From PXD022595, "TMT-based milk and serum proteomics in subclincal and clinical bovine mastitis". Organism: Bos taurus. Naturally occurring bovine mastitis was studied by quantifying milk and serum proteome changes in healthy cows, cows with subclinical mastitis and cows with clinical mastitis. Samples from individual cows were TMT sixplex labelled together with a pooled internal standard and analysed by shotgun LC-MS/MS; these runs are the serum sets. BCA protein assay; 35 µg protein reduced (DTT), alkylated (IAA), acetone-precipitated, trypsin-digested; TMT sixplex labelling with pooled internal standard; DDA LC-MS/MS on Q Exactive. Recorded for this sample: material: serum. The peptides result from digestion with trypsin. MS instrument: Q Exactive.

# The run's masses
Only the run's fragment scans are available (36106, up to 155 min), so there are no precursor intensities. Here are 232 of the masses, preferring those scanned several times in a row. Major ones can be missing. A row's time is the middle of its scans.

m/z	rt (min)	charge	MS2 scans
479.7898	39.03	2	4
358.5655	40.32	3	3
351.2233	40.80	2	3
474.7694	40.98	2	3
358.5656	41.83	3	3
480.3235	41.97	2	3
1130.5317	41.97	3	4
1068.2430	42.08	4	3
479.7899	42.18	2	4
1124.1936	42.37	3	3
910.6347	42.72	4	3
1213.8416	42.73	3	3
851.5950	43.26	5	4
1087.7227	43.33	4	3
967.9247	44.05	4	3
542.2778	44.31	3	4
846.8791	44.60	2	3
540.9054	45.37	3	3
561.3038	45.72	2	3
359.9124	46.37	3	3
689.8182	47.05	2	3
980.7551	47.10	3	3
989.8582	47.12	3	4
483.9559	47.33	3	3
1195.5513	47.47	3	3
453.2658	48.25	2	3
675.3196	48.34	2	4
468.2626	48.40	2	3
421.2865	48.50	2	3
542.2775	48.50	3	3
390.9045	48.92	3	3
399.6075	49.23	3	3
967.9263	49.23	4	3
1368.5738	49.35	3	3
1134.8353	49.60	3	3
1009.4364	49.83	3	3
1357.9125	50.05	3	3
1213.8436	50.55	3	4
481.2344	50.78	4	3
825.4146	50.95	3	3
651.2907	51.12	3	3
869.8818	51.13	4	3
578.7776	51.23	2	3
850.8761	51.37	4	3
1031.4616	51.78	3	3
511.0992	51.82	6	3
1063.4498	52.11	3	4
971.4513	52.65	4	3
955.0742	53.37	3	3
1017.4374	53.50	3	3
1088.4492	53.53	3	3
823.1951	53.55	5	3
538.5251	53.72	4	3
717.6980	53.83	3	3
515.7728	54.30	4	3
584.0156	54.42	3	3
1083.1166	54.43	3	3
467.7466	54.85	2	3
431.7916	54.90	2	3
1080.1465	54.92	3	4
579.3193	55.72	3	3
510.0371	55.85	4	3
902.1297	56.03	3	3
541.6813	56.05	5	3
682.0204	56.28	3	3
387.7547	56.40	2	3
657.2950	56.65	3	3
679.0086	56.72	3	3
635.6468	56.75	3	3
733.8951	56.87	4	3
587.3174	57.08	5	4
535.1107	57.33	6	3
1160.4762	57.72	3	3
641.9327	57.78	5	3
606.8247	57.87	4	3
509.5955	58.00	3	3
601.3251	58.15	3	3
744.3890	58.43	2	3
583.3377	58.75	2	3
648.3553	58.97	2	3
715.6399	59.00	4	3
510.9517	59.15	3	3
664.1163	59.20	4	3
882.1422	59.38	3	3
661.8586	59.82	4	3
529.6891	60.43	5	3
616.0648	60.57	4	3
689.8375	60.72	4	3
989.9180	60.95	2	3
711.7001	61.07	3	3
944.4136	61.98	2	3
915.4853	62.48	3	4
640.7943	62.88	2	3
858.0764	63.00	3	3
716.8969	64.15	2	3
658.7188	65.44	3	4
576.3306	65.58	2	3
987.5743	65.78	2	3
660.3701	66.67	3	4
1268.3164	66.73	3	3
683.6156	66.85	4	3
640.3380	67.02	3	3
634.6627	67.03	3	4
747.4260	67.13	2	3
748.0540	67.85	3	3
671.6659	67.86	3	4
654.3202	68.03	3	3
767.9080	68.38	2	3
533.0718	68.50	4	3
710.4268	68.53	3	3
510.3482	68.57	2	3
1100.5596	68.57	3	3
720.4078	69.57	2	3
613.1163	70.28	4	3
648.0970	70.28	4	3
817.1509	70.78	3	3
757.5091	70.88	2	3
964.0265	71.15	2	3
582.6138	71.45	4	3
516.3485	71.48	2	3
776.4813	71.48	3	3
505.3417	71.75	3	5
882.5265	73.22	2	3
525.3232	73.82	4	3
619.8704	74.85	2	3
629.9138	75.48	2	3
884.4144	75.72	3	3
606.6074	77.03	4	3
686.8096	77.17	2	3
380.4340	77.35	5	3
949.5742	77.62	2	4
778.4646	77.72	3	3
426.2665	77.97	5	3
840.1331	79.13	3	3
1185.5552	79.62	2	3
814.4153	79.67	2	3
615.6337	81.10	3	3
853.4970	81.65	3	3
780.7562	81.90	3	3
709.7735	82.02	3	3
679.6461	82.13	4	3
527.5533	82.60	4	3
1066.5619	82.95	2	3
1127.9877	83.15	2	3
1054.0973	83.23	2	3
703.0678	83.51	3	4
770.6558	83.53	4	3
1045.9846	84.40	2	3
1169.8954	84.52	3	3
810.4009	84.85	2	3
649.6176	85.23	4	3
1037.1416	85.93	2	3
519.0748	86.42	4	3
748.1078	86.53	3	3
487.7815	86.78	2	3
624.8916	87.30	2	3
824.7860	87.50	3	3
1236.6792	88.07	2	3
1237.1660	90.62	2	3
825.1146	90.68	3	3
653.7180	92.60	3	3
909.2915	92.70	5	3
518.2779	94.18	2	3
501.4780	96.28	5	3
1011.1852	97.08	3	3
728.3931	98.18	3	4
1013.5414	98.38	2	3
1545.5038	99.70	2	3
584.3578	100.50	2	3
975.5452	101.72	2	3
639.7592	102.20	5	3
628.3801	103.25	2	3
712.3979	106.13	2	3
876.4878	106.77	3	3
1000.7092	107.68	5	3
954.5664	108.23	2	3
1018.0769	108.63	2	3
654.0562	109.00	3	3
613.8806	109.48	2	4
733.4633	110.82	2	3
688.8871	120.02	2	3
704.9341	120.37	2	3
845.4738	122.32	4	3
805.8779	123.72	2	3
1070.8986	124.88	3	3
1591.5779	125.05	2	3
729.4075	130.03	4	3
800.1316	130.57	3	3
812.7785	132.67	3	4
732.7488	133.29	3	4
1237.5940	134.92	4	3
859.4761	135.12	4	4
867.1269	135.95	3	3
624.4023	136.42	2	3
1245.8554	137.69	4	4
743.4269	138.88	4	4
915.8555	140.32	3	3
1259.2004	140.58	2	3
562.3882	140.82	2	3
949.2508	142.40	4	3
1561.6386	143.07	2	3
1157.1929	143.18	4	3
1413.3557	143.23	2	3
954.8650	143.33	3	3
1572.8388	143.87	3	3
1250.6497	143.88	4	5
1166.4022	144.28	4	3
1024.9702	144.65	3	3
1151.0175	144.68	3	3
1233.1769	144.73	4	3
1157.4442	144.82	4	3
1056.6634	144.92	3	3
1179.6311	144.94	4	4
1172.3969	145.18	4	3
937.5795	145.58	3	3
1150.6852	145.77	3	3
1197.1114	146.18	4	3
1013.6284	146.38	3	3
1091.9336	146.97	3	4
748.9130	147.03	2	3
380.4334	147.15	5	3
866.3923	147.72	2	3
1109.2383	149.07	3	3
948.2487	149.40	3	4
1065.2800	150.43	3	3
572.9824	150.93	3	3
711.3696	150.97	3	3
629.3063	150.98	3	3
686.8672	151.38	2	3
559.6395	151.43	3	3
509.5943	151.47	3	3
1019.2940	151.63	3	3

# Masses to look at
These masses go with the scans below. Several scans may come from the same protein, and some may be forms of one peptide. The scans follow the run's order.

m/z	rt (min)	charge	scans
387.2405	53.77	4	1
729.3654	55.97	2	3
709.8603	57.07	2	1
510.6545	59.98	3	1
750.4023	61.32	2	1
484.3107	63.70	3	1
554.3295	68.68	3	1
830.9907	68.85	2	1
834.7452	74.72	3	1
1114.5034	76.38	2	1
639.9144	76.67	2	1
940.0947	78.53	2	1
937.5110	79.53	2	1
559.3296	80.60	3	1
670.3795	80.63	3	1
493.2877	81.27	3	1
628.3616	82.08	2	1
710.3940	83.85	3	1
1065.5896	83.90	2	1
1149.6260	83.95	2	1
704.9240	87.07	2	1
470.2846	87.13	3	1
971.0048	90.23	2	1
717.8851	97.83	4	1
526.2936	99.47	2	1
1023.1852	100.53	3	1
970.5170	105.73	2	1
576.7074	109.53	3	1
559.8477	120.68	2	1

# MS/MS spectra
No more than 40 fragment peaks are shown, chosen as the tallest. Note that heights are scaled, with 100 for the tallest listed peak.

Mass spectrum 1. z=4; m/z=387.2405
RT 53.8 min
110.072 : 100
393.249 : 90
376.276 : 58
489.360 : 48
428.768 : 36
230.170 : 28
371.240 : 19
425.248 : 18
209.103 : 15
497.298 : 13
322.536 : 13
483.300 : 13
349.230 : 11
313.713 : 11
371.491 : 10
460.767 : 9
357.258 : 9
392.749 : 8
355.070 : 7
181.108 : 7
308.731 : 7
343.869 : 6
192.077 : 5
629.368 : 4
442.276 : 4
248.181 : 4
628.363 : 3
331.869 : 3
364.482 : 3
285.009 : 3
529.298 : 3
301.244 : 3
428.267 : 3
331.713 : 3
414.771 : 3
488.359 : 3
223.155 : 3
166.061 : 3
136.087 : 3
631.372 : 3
Peptide candidates: {"[TMT6plex]-M[Oxidation]K[TMT6plex]DAHLK[TMT6plex]": "98%"}
Explained peaks:
110.072: H immonium
181.108: int(AH-CO)
209.103: int(AH)
230.170: tag ion
313.713: y3²⁺
349.230: y4²⁺
371.240: precursor-CH4SO⁴⁺
371.491: precursor-CH4SO⁴⁺ isotope
376.276: y1
425.248: b3²⁺
460.767: b4²⁺
489.360: y2
529.298: b5²⁺

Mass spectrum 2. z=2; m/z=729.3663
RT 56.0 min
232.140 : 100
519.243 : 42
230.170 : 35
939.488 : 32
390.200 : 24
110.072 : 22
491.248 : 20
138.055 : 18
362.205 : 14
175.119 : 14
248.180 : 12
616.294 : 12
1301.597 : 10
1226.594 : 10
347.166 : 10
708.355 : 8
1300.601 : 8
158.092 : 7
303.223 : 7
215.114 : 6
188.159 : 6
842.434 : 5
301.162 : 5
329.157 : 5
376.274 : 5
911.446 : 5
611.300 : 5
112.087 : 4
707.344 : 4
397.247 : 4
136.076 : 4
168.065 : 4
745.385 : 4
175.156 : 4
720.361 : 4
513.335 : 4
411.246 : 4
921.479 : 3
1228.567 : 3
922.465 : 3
Peptide candidates: {"[TMT6plex]-C[Carbamidomethyl]EPPPTISN[Deamidated]GR": "99%"}
Explained peaks:
112.087: R-NH3 immonium
158.092: y1-NH3
175.119: y1
215.114: y2-NH3
230.170: tag ion
232.140: y2
329.157: y3-H2O
347.166: y3
362.205: a1
390.200: b1
491.248: a2
519.243: b2
611.300: int(PPTISN[Deamidated])
616.294: b3
720.361: precursor-H2O²⁺
745.385: y7
842.434: y8
911.446: b6
921.479: y9-H2O
922.465: y9-NH3
939.488: y9
1226.594: b9

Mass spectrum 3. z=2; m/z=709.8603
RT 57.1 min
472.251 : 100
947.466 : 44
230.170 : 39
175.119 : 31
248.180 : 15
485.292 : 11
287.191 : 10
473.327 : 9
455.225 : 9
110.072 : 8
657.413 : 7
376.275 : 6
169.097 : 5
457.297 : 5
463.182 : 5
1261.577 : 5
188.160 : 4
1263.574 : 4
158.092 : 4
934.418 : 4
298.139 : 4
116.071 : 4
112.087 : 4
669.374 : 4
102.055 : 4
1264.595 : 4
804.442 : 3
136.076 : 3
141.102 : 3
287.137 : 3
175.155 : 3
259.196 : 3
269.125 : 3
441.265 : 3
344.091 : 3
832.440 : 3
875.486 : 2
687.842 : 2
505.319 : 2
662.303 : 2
Peptide candidates: {"[TMT6plex]-GPTPSYDPAER": "99%"}
Explained peaks:
102.055: E immonium
112.087: R-NH3 immonium
136.076: Y immonium
141.102: int(PA-CO)
158.092: y1-NH3
169.097: int(PA)
175.119: y1
230.170: tag ion
259.196: a1
287.137: y2-NH3
287.191: b1
298.139: int(PAE)
455.225: y4-NH3
457.297: a3
463.182: int(PSYD)
472.251: y4
485.292: b3
669.374: b5
804.442: a6
832.440: b6
934.418: y8
947.466: b7

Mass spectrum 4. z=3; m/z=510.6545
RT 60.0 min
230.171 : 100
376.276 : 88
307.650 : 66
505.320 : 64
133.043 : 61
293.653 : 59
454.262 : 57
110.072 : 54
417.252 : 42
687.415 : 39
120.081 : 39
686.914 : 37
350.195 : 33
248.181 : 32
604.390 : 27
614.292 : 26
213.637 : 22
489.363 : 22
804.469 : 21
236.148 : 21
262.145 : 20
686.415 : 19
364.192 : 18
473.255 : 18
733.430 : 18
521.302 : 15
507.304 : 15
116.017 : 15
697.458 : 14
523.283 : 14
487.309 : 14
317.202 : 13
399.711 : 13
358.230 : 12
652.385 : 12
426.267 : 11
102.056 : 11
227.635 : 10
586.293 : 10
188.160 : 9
Relative to scan 1, the neutral mass is about 15.99 Da lighter. Shared peaks include that scan's y1 and y2. Moved by the same mass, divided by the ion's charge: that scan's b3²⁺ to 417.252, b5²⁺ to 521.302.
Peptide candidates: {"[TMT6plex]-MK[TMT6plex]DAHLK[TMT6plex]": "95%"}
Explained peaks:
110.072: H immonium
230.171: tag ion
376.276: y1
417.252: b3²⁺
489.363: y2
521.302: b5²⁺
697.458: y4
Apparently also in the isolation window: [TMT6plex]-SHC[Carbamidomethyl]IAEVEK[TMT6plex] (3+), giving b2 454.262, y2 505.320, y3 604.390, b3 614.292, y4 733.430, y5 804.469

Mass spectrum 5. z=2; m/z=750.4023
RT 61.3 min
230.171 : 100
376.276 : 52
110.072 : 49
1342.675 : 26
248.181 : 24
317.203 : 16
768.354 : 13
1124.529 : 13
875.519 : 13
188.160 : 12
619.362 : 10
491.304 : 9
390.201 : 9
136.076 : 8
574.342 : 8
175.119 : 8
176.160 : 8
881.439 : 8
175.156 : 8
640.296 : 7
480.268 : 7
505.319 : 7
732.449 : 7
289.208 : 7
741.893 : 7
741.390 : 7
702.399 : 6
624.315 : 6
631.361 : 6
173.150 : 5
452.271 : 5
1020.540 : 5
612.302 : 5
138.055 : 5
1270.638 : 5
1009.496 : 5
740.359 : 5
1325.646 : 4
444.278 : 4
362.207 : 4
Peptide candidates: {"[TMT6plex]-SYC[Carbamidomethyl]QLQDK[TMT6plex]": "99%"}
Explained peaks:
136.076: Y immonium
230.171: tag ion
289.208: a1
317.203: b1
376.276: y1
452.271: a2
480.268: b2
491.304: y2
612.302: a3
619.362: y3
640.296: b3
732.449: y4
740.359: a4
741.390: precursor-H2O²⁺
741.893: precursor-NH3²⁺
768.354: b4
881.439: b5
1009.496: b6
1020.540: y6
1124.529: b7

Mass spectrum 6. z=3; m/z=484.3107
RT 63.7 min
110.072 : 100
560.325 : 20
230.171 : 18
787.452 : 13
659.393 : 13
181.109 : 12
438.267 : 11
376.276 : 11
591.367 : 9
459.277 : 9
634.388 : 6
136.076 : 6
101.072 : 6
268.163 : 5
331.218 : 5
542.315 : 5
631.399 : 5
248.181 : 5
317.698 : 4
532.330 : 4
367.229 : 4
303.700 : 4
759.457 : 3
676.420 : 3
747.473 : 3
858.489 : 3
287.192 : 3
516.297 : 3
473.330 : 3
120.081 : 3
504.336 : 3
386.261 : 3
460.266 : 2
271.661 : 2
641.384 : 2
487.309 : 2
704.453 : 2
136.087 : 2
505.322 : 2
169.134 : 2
Peptide candidates: {"[TMT6plex]-HAPVLISQK[TMT6plex]": "99%"}
Explained peaks:
101.072: Q immonium
110.072: H immonium
230.171: tag ion
268.163: b3²⁺
317.698: b4²⁺
367.229: b1
376.276: y1
438.267: b2
487.309: y2-NH3
504.336: y2
591.367: y3
634.388: b4
704.453: y4
747.473: b5

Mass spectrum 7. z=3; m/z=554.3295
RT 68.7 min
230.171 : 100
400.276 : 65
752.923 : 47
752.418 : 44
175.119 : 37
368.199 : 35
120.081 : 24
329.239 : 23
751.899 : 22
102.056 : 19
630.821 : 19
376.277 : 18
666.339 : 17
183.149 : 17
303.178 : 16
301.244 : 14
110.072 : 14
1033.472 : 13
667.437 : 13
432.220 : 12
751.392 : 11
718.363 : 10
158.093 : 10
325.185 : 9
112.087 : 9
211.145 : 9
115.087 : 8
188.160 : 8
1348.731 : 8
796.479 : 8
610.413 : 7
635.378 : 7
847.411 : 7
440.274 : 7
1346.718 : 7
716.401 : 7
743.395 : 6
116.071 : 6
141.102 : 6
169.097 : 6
Peptide candidates: {"[TMT6plex]-YK[TMT6plex]EFC[Carbamidomethyl]VK[TMT6plex]": "85%", "something unlisted": "15%"}
Explained peaks:
102.056: E immonium
120.081: F immonium
230.171: tag ion
376.277: y1
440.274: b3²⁺
635.378: y3

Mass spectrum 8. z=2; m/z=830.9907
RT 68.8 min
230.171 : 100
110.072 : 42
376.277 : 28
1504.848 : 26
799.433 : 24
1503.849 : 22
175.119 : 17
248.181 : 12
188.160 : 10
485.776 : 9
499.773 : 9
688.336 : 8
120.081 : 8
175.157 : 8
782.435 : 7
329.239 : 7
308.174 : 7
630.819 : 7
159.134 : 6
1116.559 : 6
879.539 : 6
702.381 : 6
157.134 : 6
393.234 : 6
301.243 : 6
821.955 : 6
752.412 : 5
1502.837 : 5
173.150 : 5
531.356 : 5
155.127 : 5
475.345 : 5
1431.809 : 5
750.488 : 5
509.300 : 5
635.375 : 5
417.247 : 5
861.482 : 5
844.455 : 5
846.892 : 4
Peptide candidates: {"[TMT6plex]-YK[TMT6plex]EFC[Carbamidomethyl]VK[TMT6plex]": "99%"}
Explained peaks:
120.081: F immonium
230.171: tag ion
376.277: y1
393.234: b1
475.345: y2
635.375: y3
750.488: b2
879.539: b3

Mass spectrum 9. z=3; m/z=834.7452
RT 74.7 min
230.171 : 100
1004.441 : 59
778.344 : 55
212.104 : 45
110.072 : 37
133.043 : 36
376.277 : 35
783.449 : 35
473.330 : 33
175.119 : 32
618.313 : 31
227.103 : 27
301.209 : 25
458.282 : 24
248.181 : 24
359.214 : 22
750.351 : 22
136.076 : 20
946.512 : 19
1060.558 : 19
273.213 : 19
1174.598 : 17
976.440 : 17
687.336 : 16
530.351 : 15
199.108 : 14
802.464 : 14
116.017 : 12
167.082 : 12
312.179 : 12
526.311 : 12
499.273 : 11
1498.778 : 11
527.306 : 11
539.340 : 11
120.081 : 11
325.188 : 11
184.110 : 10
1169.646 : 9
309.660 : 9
Peptide candidates: {"[TMT6plex]-EVC[Carbamidomethyl]C[Carbamidomethyl]PEPNLNNYGSITLHR": "99%"}
Explained peaks:
110.072: H immonium
133.043: C(cam) immonium
136.076: Y immonium
175.119: y1
184.110: int(PN-CO)
199.108: int(PE-CO)
212.104: int(PN)
227.103: int(PE)
230.171: tag ion
312.179: y2
325.188: int(PNL)
359.214: b1
458.282: b2
526.311: y4
618.313: b3
750.351: a4
778.344: b4
783.449: y7
946.512: y8
976.440: a6
1004.441: b6
1060.558: y9
1174.598: y10
1498.778: y13

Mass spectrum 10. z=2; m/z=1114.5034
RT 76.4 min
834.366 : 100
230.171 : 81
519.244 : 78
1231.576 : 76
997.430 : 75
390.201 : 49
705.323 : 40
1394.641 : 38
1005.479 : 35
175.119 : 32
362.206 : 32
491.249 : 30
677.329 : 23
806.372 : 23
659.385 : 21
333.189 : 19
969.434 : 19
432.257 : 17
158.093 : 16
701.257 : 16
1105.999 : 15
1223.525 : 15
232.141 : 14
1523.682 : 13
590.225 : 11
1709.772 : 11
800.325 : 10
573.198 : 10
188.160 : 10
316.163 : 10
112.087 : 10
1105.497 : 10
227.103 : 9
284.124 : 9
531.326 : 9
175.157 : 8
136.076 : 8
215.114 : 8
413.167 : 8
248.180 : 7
Peptide candidates: {"[TMT6plex]-C[Carbamidomethyl]EWEYPEGC[Carbamidomethyl]EQVVTGR": "99%"}
Explained peaks:
112.087: R-NH3 immonium
136.076: Y immonium
158.093: y1-NH3
175.119: y1
215.114: y2-NH3
227.103: int(PE)
230.171: tag ion
232.141: y2
284.124: int(PEG)
316.163: y3-NH3
333.189: y3
362.206: a1
390.201: b1
432.257: y4
491.249: a2
519.244: b2
531.326: y5
573.198: int(PEGC[Carbamidomethyl]E)
659.385: y6
677.329: a3
701.257: int(PEGC[Carbamidomethyl]EQ)
705.323: b3
806.372: a4
834.366: b4
969.434: a5
997.430: b5
1005.479: y9
1105.497: precursor-H2O²⁺
1105.999: precursor-NH3²⁺
1223.525: b7
1231.576: y11
1394.641: y12
1523.682: y13
1709.772: y14

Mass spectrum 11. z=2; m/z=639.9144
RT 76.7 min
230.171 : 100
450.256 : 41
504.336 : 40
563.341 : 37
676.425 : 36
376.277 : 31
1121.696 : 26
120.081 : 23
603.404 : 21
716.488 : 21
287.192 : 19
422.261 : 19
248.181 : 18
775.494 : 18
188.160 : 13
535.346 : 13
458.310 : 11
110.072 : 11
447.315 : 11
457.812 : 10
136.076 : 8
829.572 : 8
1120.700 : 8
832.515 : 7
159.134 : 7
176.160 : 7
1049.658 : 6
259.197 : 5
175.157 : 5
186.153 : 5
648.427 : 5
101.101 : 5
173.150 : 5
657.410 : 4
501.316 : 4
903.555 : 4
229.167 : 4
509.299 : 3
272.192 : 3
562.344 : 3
Peptide candidates: {"[TMT6plex]-GYILVGAK[TMT6plex]": "99%"}
Explained peaks:
136.076: Y immonium
230.171: tag ion
259.197: a1
287.192: b1
376.277: y1
422.261: a2
447.315: y2
450.256: b2
504.336: y3
535.346: a3
563.341: b3
603.404: y4
648.427: a4
676.425: b4
716.488: y5
775.494: b5
829.572: y6
832.515: b6
903.555: b7

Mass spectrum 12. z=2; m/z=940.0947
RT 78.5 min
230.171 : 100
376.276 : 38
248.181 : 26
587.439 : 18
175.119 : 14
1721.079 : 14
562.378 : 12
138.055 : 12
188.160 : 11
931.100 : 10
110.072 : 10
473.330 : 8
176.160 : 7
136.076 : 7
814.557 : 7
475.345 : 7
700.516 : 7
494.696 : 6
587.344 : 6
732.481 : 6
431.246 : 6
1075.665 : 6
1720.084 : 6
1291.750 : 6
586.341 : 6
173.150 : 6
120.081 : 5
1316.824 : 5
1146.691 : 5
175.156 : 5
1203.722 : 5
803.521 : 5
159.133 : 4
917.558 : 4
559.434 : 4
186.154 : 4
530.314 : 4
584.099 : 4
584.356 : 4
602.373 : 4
Peptide candidates: {"[TMT6plex]-K[TMT6plex]LNFNAGLSVK[TMT6plex] with an M+1 precursor": "99%"}
Explained peaks:
120.081: F immonium
230.171: tag ion
376.276: y1
475.345: y2
559.434: a1
562.378: y3
587.439: b1
602.373: b7²⁺
700.516: b2
732.481: y5
803.521: y6
814.557: b3
917.558: y7
1075.665: b5
1146.691: b6
1203.722: b7
1291.750: y10
1316.824: b8

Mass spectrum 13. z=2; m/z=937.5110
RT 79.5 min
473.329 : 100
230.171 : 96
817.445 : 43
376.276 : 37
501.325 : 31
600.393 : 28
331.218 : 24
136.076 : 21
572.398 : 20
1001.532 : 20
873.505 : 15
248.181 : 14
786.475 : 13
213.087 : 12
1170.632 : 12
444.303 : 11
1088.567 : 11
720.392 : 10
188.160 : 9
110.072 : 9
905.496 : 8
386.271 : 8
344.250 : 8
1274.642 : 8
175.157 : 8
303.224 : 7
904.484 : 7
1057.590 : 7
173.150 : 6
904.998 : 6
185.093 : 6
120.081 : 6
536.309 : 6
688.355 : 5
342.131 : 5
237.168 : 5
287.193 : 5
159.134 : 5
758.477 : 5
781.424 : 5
Peptide candidates: {"[TMT6plex]-TIGVWSPSPPSC[Carbamidomethyl]K[TMT6plex]": "90%"}
Explained peaks:
185.093: int(SP)
230.171: tag ion
303.224: a1
331.218: b1
376.276: y1
444.303: b2
473.329: a3
501.325: b3
536.309: y2
572.398: a4
600.393: b4
720.392: y4
758.477: a5
786.475: b5
817.445: y5
873.505: b6
904.484: y6
1001.532: y7
1057.590: b8
1088.567: y8
1274.642: y9

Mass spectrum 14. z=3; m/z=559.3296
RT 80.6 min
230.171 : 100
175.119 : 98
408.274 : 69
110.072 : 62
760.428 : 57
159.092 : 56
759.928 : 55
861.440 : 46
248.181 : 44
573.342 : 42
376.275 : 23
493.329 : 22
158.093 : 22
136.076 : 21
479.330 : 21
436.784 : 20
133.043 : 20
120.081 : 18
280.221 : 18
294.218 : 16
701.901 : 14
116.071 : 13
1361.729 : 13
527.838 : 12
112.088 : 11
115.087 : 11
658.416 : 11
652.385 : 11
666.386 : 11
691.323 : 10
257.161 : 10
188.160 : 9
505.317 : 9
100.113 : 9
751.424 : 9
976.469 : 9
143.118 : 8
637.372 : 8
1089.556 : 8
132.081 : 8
Peptide candidates: {"[TMT6plex]-K[TMT6plex]LDGIC[Carbamidomethyl]WAVR": "99%"}
Explained peaks:
112.088: R-NH3 immonium
133.043: C(cam) immonium
158.093: y1-NH3
159.092: W immonium
175.119: y1
230.171: tag ion
257.161: y2-NH3
294.218: b1²⁺
408.274: b3²⁺
436.784: b4²⁺
493.329: b5²⁺
573.342: b6²⁺
666.386: b7²⁺
701.901: b8²⁺
861.440: y7
976.469: y8
1089.556: y9

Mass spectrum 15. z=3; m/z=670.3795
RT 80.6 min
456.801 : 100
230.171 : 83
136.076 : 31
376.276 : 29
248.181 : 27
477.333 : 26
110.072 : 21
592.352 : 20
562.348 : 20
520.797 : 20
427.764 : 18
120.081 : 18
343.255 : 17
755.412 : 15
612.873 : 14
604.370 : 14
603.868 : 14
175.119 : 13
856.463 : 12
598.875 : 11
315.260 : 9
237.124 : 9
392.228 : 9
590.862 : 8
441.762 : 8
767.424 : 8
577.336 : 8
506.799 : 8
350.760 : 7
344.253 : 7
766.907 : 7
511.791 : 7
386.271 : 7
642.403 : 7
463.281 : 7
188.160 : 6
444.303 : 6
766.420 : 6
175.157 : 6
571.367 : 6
Peptide candidates: {"[TMT6plex]-RPWNVASLTYDTK[TMT6plex]": "99%"}
Explained peaks:
136.076: Y immonium
230.171: tag ion
376.276: y1
386.271: b1
392.228: b4²⁺
441.762: b5²⁺
511.791: b7-H2O²⁺
520.797: b7²⁺
577.336: b8²⁺
592.352: y3
755.412: y4
766.420: b4-NH3
766.907: b11²⁺
856.463: y5

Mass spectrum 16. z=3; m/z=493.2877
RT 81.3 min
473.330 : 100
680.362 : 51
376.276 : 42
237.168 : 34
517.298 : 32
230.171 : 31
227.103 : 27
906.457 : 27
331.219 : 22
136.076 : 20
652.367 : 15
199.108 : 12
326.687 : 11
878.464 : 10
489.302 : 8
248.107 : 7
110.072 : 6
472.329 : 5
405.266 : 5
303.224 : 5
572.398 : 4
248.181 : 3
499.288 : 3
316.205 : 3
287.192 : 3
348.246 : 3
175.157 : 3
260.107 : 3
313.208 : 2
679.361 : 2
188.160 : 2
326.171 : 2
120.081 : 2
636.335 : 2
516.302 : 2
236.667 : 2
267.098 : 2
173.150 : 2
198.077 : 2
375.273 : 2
Peptide candidates: {"[TMT6plex]-TWYPEVPK[TMT6plex]": "99%"}
Explained peaks:
136.076: Y immonium
199.108: int(PE-CO)
227.103: int(PE)
230.171: tag ion
237.168: y2²⁺
303.224: a1
326.171: int(PEV)
331.219: b1
376.276: y1
473.330: y2
489.302: a2
499.288: b2-H2O
517.298: b2
572.398: y3
652.367: a3
680.362: b3
878.464: a5
906.457: b5

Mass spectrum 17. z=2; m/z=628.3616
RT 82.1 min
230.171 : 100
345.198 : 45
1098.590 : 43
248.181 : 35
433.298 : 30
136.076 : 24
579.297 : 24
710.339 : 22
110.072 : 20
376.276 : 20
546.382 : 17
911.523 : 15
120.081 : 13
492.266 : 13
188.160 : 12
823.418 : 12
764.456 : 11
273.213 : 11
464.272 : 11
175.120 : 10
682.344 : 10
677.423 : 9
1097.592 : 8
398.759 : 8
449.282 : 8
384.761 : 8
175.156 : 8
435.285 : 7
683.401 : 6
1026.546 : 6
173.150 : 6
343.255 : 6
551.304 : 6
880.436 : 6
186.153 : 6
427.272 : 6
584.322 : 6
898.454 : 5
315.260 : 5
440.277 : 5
Peptide candidates: {"[TMT6plex]-DFSMLGK[TMT6plex]": "99%"}
Explained peaks:
120.081: F immonium
230.171: tag ion
345.198: b1
376.276: y1
433.298: y2
464.272: a2
492.266: b2
546.382: y3
551.304: a3
579.297: b3
677.423: y4
682.344: a4
710.339: b4
764.456: y5
823.418: b5
880.436: b6
911.523: y6

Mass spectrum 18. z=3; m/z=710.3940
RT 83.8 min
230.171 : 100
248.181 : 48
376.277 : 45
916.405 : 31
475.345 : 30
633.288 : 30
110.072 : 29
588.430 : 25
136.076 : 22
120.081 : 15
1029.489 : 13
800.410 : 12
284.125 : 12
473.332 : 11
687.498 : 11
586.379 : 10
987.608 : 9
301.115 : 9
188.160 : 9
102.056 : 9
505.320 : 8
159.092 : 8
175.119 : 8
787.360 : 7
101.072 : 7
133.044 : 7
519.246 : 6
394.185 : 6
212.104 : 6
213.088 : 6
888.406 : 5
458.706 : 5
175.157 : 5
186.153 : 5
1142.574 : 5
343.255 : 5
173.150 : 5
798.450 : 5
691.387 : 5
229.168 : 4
Peptide candidates: {"[TMT6plex]-C[Carbamidomethyl]ENPGELLN[Deamidated]GQVIVK[TMT6plex]": "85%", "[TMT6plex]-C[Carbamidomethyl]ENPGELLNGQ[Deamidated]VIVK[TMT6plex]": "5%"}
Explained peaks for the first candidate:
101.072: Q immonium
102.056: E immonium
133.044: C(cam) immonium
230.171: tag ion
284.125: int(PGE)
301.115: int(N[Deamidated]GQ)
376.277: y1
475.345: y2
519.246: b2
588.430: y3
633.288: b3
687.498: y4
787.360: b5
888.406: a6
916.405: b6
987.608: y7
1029.489: b7
1142.574: b8

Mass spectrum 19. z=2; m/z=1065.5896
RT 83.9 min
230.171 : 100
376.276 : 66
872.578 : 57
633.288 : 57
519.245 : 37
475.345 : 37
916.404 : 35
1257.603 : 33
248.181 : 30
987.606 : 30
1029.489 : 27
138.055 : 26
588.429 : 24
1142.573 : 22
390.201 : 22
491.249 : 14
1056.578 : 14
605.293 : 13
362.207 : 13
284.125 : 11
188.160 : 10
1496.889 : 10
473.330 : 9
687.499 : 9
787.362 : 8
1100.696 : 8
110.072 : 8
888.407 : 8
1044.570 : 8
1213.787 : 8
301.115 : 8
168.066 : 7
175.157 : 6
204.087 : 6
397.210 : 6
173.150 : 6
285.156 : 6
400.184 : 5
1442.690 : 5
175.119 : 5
Peptide candidates: {"[TMT6plex]-C[Carbamidomethyl]ENPGELLN[Deamidated]GQVIVK[TMT6plex] with an M+1 precursor": "90%"}
Explained peaks:
230.171: tag ion
284.125: int(PGE)
285.156: int(GQV)
301.115: int(N[Deamidated]GQ)
362.207: a1
376.276: y1
390.201: b1
397.210: int(PGEL)
400.184: int(N[Deamidated]GQV)
475.345: y2
491.249: a2
519.245: b2
588.429: y3
605.293: a3
633.288: b3
687.499: y4
787.362: b5
872.578: y6
888.407: a6
916.404: b6
987.606: y7
1029.489: b7
1056.578: precursor-NH3²⁺
1100.696: y8
1142.573: b8
1257.603: b9
1442.690: b11
1496.889: y12

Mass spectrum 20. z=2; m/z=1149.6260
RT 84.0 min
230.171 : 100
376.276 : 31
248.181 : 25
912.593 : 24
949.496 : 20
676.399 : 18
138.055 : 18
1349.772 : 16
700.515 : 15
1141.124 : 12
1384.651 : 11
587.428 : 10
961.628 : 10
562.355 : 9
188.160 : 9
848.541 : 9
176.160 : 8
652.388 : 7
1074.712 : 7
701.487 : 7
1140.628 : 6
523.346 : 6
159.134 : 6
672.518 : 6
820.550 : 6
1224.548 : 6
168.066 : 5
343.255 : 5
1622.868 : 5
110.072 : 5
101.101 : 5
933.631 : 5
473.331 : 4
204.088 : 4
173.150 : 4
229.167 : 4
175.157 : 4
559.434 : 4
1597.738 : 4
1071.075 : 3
Peptide candidates: {"[TMT6plex]-K[TMT6plex]NFLIC[Carbamidomethyl]DGTDNWK[TMT6plex]": "99%"}
Explained peaks:
230.171: tag ion
376.276: y1
559.434: a1
562.355: y2
587.428: b1
676.399: y3
820.550: a3
848.541: b3
933.631: a4
949.496: y6
961.628: b4
1074.712: b5
1140.628: precursor-H2O²⁺
1141.124: precursor-NH3²⁺
1224.548: y8
1349.772: b7
1622.868: b10

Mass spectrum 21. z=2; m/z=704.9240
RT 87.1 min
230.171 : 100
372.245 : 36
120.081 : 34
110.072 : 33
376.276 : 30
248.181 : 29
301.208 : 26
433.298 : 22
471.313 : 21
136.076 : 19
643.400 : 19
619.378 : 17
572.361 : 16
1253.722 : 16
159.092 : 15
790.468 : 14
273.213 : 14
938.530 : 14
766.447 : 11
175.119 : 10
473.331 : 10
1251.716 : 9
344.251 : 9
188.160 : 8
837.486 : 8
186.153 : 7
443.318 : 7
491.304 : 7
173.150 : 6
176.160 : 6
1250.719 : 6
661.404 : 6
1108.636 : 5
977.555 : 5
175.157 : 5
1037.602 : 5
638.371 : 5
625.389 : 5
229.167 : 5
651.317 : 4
Peptide candidates: {"[TMT6plex]-AAVTAFWGK[TMT6plex]": "99%"}
Explained peaks:
120.081: F immonium
159.092: W immonium
230.171: tag ion
273.213: a1
301.208: b1
344.251: a2
372.245: b2
376.276: y1
433.298: y2
443.318: a3
471.313: b3
572.361: b4
619.378: y3
625.389: b5-H2O
643.400: b5
766.447: y4
790.468: b6
837.486: y5
938.530: y6
1037.602: y7
1108.636: y8

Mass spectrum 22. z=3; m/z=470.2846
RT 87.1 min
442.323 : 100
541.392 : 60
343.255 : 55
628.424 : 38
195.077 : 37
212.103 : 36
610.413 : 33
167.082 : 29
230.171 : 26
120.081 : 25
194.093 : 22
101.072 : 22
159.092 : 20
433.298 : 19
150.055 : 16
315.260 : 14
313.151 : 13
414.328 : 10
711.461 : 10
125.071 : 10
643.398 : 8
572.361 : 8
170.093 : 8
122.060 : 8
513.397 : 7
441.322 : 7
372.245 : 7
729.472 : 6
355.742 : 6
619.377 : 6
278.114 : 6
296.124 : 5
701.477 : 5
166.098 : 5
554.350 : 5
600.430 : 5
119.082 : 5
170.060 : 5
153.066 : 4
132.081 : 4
The same neutral mass as scan 21, in a different charge state and at about the same time. Recurring here: scan 21's b2, b4, b5, y2 and y3.
Peptide candidates: {"[TMT6plex]-AAVTAFWGK[TMT6plex]": "90%"}
Explained peaks:
120.081: F immonium
159.092: W immonium
230.171: tag ion
372.245: b2
433.298: y2
554.350: b4-H2O
572.361: b4
619.377: y3
643.398: b5

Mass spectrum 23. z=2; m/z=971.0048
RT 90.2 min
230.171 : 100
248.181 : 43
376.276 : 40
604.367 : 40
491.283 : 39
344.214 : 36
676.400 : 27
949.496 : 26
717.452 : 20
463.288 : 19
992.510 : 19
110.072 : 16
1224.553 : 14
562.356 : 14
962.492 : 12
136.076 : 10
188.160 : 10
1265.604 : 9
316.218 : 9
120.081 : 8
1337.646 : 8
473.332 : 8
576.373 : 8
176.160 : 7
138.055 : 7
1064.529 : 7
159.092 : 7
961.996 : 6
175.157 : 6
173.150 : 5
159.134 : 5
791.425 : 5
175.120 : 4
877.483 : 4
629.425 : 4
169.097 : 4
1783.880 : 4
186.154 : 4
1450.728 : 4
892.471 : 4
Relative to scan 20, the neutral mass is about 357.24 Da lighter. Recurring here: scan 20's y1, y2, y3, y6 and y8. Shifted by that mass: that scan's b5 to 717.452 (b4 here), b7 to 992.510 (b6 here), b10 to 1265.604 (b9 here).
Peptide candidates: {"[TMT6plex]-NFLIC[Carbamidomethyl]DGTDNWK[TMT6plex]": "99%"}
Explained peaks:
120.081: F immonium
159.092: W immonium
230.171: tag ion
316.218: a1
344.214: b1
376.276: y1
463.288: a2
491.283: b2
562.356: y2
576.373: a3
604.367: b3
676.400: y3
717.452: b4
791.425: y4
877.483: b5
892.471: y5
949.496: y6
961.996: precursor-H2O²⁺
962.492: precursor-NH3²⁺
992.510: b6
1064.529: y7
1224.553: y8
1265.604: b9
1337.646: y9
1450.728: y10

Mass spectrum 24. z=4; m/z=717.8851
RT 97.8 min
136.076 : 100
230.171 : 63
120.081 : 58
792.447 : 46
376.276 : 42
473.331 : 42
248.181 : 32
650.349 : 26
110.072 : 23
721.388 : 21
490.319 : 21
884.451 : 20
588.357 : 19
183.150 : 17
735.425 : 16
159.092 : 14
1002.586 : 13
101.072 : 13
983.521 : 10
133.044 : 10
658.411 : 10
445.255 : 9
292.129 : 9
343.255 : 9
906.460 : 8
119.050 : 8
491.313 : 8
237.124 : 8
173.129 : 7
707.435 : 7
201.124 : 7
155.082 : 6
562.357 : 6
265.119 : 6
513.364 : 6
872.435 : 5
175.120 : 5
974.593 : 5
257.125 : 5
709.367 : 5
Peptide candidates: {"[TMT6plex]-ITSGFGPIYTYQQSIVYAC[Carbamidomethyl]NK[TMT6plex]": "99%"}
Explained peaks:
101.072: Q immonium
120.081: F immonium
133.044: C(cam) immonium
136.076: Y immonium
155.082: int(GP)
173.129: int(SI-CO)
201.124: int(SI)
230.171: tag ion
237.124: int(YT-CO)
257.125: int(QQ)
265.119: int(YT)
292.129: int(YQ)
343.255: b1
376.276: y1
490.319: y2
588.357: b4
650.349: y3
707.435: a5
721.388: y4
735.425: b5
792.447: b6
884.451: y5
974.593: a8
983.521: y6
1002.586: b8

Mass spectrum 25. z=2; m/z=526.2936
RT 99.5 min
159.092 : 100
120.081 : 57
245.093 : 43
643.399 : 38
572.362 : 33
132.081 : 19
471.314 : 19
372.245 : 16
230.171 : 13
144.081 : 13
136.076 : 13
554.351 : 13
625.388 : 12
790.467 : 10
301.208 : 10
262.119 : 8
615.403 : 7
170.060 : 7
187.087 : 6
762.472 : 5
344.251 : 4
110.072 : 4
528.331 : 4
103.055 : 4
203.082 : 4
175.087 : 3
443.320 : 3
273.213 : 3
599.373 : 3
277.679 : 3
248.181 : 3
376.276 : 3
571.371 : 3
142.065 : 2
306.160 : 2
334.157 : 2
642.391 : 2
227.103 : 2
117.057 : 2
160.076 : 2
Compared with scan 22, this peptide measures about 357.26 Da lighter. Recurring here: scan 22's b2, b4 and b5. Shifted by that mass: that scan's y3 to 262.119 (y2 here).
Peptide candidates: {"[TMT6plex]-AAVTAFWG": "99%"}
Explained peaks:
120.081: F immonium
159.092: W immonium
230.171: tag ion
262.119: y2
273.213: a1
301.208: b1
306.160: int(FW-CO)
334.157: int(FW)
344.251: a2
372.245: b2
443.320: a3
471.314: b3
554.351: b4-H2O
572.362: b4
615.403: a5
625.388: b5-H2O
643.399: b5
762.472: a6
790.467: b6

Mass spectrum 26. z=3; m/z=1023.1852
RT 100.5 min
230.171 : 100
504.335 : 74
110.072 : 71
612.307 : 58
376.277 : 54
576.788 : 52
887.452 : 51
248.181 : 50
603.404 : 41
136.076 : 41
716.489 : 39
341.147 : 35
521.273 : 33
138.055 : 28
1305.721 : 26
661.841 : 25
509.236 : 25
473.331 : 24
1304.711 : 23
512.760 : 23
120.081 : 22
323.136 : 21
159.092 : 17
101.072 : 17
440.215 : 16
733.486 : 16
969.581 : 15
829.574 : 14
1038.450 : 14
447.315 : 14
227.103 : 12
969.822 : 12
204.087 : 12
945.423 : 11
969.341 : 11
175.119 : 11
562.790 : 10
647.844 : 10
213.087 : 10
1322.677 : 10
Compared with scan 11, this peptide measures about 1788.72 Da heavier. Shared peaks include that scan's y1, y2, y3, y4, y5 and y6.
Peptide candidates: {"[TMT6plex]-FFTFDHQAVYEC[Carbamidomethyl]DEGYILVGAK[TMT6plex]": "99%"}
Explained peaks:
101.072: Q immonium
110.072: H immonium
120.081: F immonium
136.076: Y immonium
230.171: tag ion
376.277: y1
447.315: y2
504.335: y3
512.760: b6²⁺
576.788: b7²⁺
603.404: y4
612.307: b8²⁺
661.841: b9²⁺
716.489: y5
829.574: y6
887.452: b5
945.423: b13²⁺
1038.450: b15²⁺
1322.677: b9

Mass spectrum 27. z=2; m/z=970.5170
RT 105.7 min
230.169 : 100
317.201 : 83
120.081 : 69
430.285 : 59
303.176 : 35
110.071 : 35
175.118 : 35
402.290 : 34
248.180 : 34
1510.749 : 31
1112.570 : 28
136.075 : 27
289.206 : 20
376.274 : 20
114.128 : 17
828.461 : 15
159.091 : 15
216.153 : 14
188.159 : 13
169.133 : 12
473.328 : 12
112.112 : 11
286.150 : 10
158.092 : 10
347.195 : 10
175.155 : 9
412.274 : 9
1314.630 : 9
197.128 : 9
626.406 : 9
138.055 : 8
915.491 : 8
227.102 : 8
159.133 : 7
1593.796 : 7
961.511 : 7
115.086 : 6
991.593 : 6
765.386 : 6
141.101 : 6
Peptide candidates: {"[TMT6plex]-SLPVSDSFLSVFEQR": "99%"}
Explained peaks:
120.081: F immonium
158.092: y1-NH3
169.133: int(PV-CO)
175.118: y1
197.128: int(PV)
230.169: tag ion
286.150: y2-NH3
289.206: a1
303.176: y2
317.201: b1
402.290: a2
412.274: b2-H2O
430.285: b2
626.406: b4
765.386: y6
828.461: b6
915.491: b7
961.511: precursor-H2O²⁺
1112.570: y9
1314.630: y11
1510.749: y13

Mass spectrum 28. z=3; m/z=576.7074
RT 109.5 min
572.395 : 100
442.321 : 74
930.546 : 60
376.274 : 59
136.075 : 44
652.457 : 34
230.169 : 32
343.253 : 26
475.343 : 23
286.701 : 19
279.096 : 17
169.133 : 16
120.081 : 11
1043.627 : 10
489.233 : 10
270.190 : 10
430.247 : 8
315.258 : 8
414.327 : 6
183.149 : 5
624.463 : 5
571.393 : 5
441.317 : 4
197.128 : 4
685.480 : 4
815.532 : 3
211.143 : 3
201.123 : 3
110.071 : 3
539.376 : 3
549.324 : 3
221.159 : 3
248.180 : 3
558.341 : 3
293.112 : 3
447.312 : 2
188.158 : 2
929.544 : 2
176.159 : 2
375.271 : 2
Peptide candidates: {"[TMT6plex]-LVPIYDLIPVK[TMT6plex]": "99%"}
Explained peaks:
136.075: Y immonium
169.133: int(VP-CO)
183.149: int(PI-CO)
197.128: int(VP)
211.143: int(PI)
230.169: tag ion
279.096: int(YD)
286.701: y3²⁺
315.258: a1
343.253: b1
376.274: y1
414.327: a2
442.321: b2
475.343: y2
489.233: int(PIYD)
539.376: b3
572.395: y3
624.463: a4
652.457: b4
685.480: y4
930.546: b6
1043.627: b7

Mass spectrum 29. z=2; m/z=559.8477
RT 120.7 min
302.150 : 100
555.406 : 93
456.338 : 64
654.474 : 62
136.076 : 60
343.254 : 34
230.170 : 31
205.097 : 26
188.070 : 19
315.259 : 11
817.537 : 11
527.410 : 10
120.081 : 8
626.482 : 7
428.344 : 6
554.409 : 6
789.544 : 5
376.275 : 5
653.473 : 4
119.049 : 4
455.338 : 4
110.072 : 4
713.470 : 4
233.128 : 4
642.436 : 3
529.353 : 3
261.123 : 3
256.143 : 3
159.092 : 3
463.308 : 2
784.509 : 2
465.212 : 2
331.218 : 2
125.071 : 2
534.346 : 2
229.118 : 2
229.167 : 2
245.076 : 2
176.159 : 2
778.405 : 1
Peptide candidates: {"[TMT6plex]-LLVVYPW": "99%"}
Explained peaks:
136.076: Y immonium
159.092: W immonium
205.097: y1
230.170: tag ion
233.128: int(YP-CO)
261.123: int(YP)
302.150: y2
315.259: a1
343.254: b1
428.344: a2
456.338: b2
465.212: y3
527.410: a3
555.406: b3
626.482: a4
654.474: b4
789.544: a5
817.537: b5

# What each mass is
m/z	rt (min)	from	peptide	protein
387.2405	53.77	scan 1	[TMT6plex]-M[Oxidation]K[TMT6plex]DAHLK[TMT6plex]	C9
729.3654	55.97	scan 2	[TMT6plex]-C[Carbamidomethyl]EPPPTISN[Deamidated]GR	C4BPA
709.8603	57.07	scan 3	[TMT6plex]-GPTPSYDPAER	C9
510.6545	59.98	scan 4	[TMT6plex]-MK[TMT6plex]DAHLK[TMT6plex]	C9
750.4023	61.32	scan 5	[TMT6plex]-SYC[Carbamidomethyl]QLQDK[TMT6plex]	C4BPA
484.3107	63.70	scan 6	[TMT6plex]-HAPVLISQK[TMT6plex]	C9
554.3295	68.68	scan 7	[TMT6plex]-YK[TMT6plex]EFC[Carbamidomethyl]VK[TMT6plex]	C4BPA
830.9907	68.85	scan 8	[TMT6plex]-YK[TMT6plex]EFC[Carbamidomethyl]VK[TMT6plex]	C4BPA
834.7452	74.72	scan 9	[TMT6plex]-EVC[Carbamidomethyl]C[Carbamidomethyl]PEPNLNNYGSITLHR	C4BPA
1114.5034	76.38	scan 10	[TMT6plex]-C[Carbamidomethyl]EWEYPEGC[Carbamidomethyl]EQVVTGR	C4BPA
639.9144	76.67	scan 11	[TMT6plex]-GYILVGAK[TMT6plex]	C4BPA
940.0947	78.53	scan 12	[TMT6plex]-K[TMT6plex]LNFNAGLSVK[TMT6plex] with an M+1 precursor	C9
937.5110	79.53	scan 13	[TMT6plex]-TIGVWSPSPPSC[Carbamidomethyl]K[TMT6plex]	C4BPA
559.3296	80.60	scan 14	[TMT6plex]-K[TMT6plex]LDGIC[Carbamidomethyl]WAVR	C8G
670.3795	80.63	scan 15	[TMT6plex]-RPWNVASLTYDTK[TMT6plex]	C9
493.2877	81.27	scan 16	[TMT6plex]-TWYPEVPK[TMT6plex]	C4BPA
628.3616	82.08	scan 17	[TMT6plex]-DFSMLGK[TMT6plex]	C4BPA
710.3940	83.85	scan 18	[TMT6plex]-C[Carbamidomethyl]ENPGELLN[Deamidated]GQVIVK[TMT6plex]	C4BPA
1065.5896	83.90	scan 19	[TMT6plex]-C[Carbamidomethyl]ENPGELLN[Deamidated]GQVIVK[TMT6plex] with an M+1 precursor	C4BPA
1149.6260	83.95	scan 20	[TMT6plex]-K[TMT6plex]NFLIC[Carbamidomethyl]DGTDNWK[TMT6plex]	C4BPA
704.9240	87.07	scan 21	[TMT6plex]-AAVTAFWGK[TMT6plex]	HBB (or a close relative)
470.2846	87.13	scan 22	[TMT6plex]-AAVTAFWGK[TMT6plex]	HBB (or a close relative)
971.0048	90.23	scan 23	[TMT6plex]-NFLIC[Carbamidomethyl]DGTDNWK[TMT6plex]	C4BPA
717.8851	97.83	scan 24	[TMT6plex]-ITSGFGPIYTYQQSIVYAC[Carbamidomethyl]NK[TMT6plex]	C4BPA
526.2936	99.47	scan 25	[TMT6plex]-AAVTAFWG	HBB (or a close relative)
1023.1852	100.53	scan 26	[TMT6plex]-FFTFDHQAVYEC[Carbamidomethyl]DEGYILVGAK[TMT6plex]	a variant or close relative of C4BPA
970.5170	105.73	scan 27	[TMT6plex]-SLPVSDSFLSVFEQR	C8G
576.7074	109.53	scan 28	[TMT6plex]-LVPIYDLIPVK[TMT6plex]	C9
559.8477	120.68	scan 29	[TMT6plex]-LLVVYPW	HBB (or a close relative)

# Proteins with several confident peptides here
- Scans 1, 3, 4, 6, 12, 15 and 28: 6 peptides of Complement component C9 (C9, Q3MHN2). These scans cover residues 22-32, 193-205, 230-240 and 469-495 of its 548 residues.
- Scans 2, 5, 7, 8, 9, 10, 11, 13, 16, 17, 18, 19, 20, 23, 24 and 26: 14 peptides of C4b-binding protein alpha chain (C4BPA, Q28065) or of its close relatives.
- Scans 14 and 27: 2 peptides of Complement component C8 gamma chain (C8G, A0A3Q1MRQ2). These scans cover residues 241-250 and 304-318 of its 352 residues.
- Scans 21, 22, 25 and 29: 3 peptides of Hemoglobin subunit beta (HBB, P02070). These scans cover residues 8-16 and 30-36 of its 145 residues. 1 of the peptides could also come from a close relative.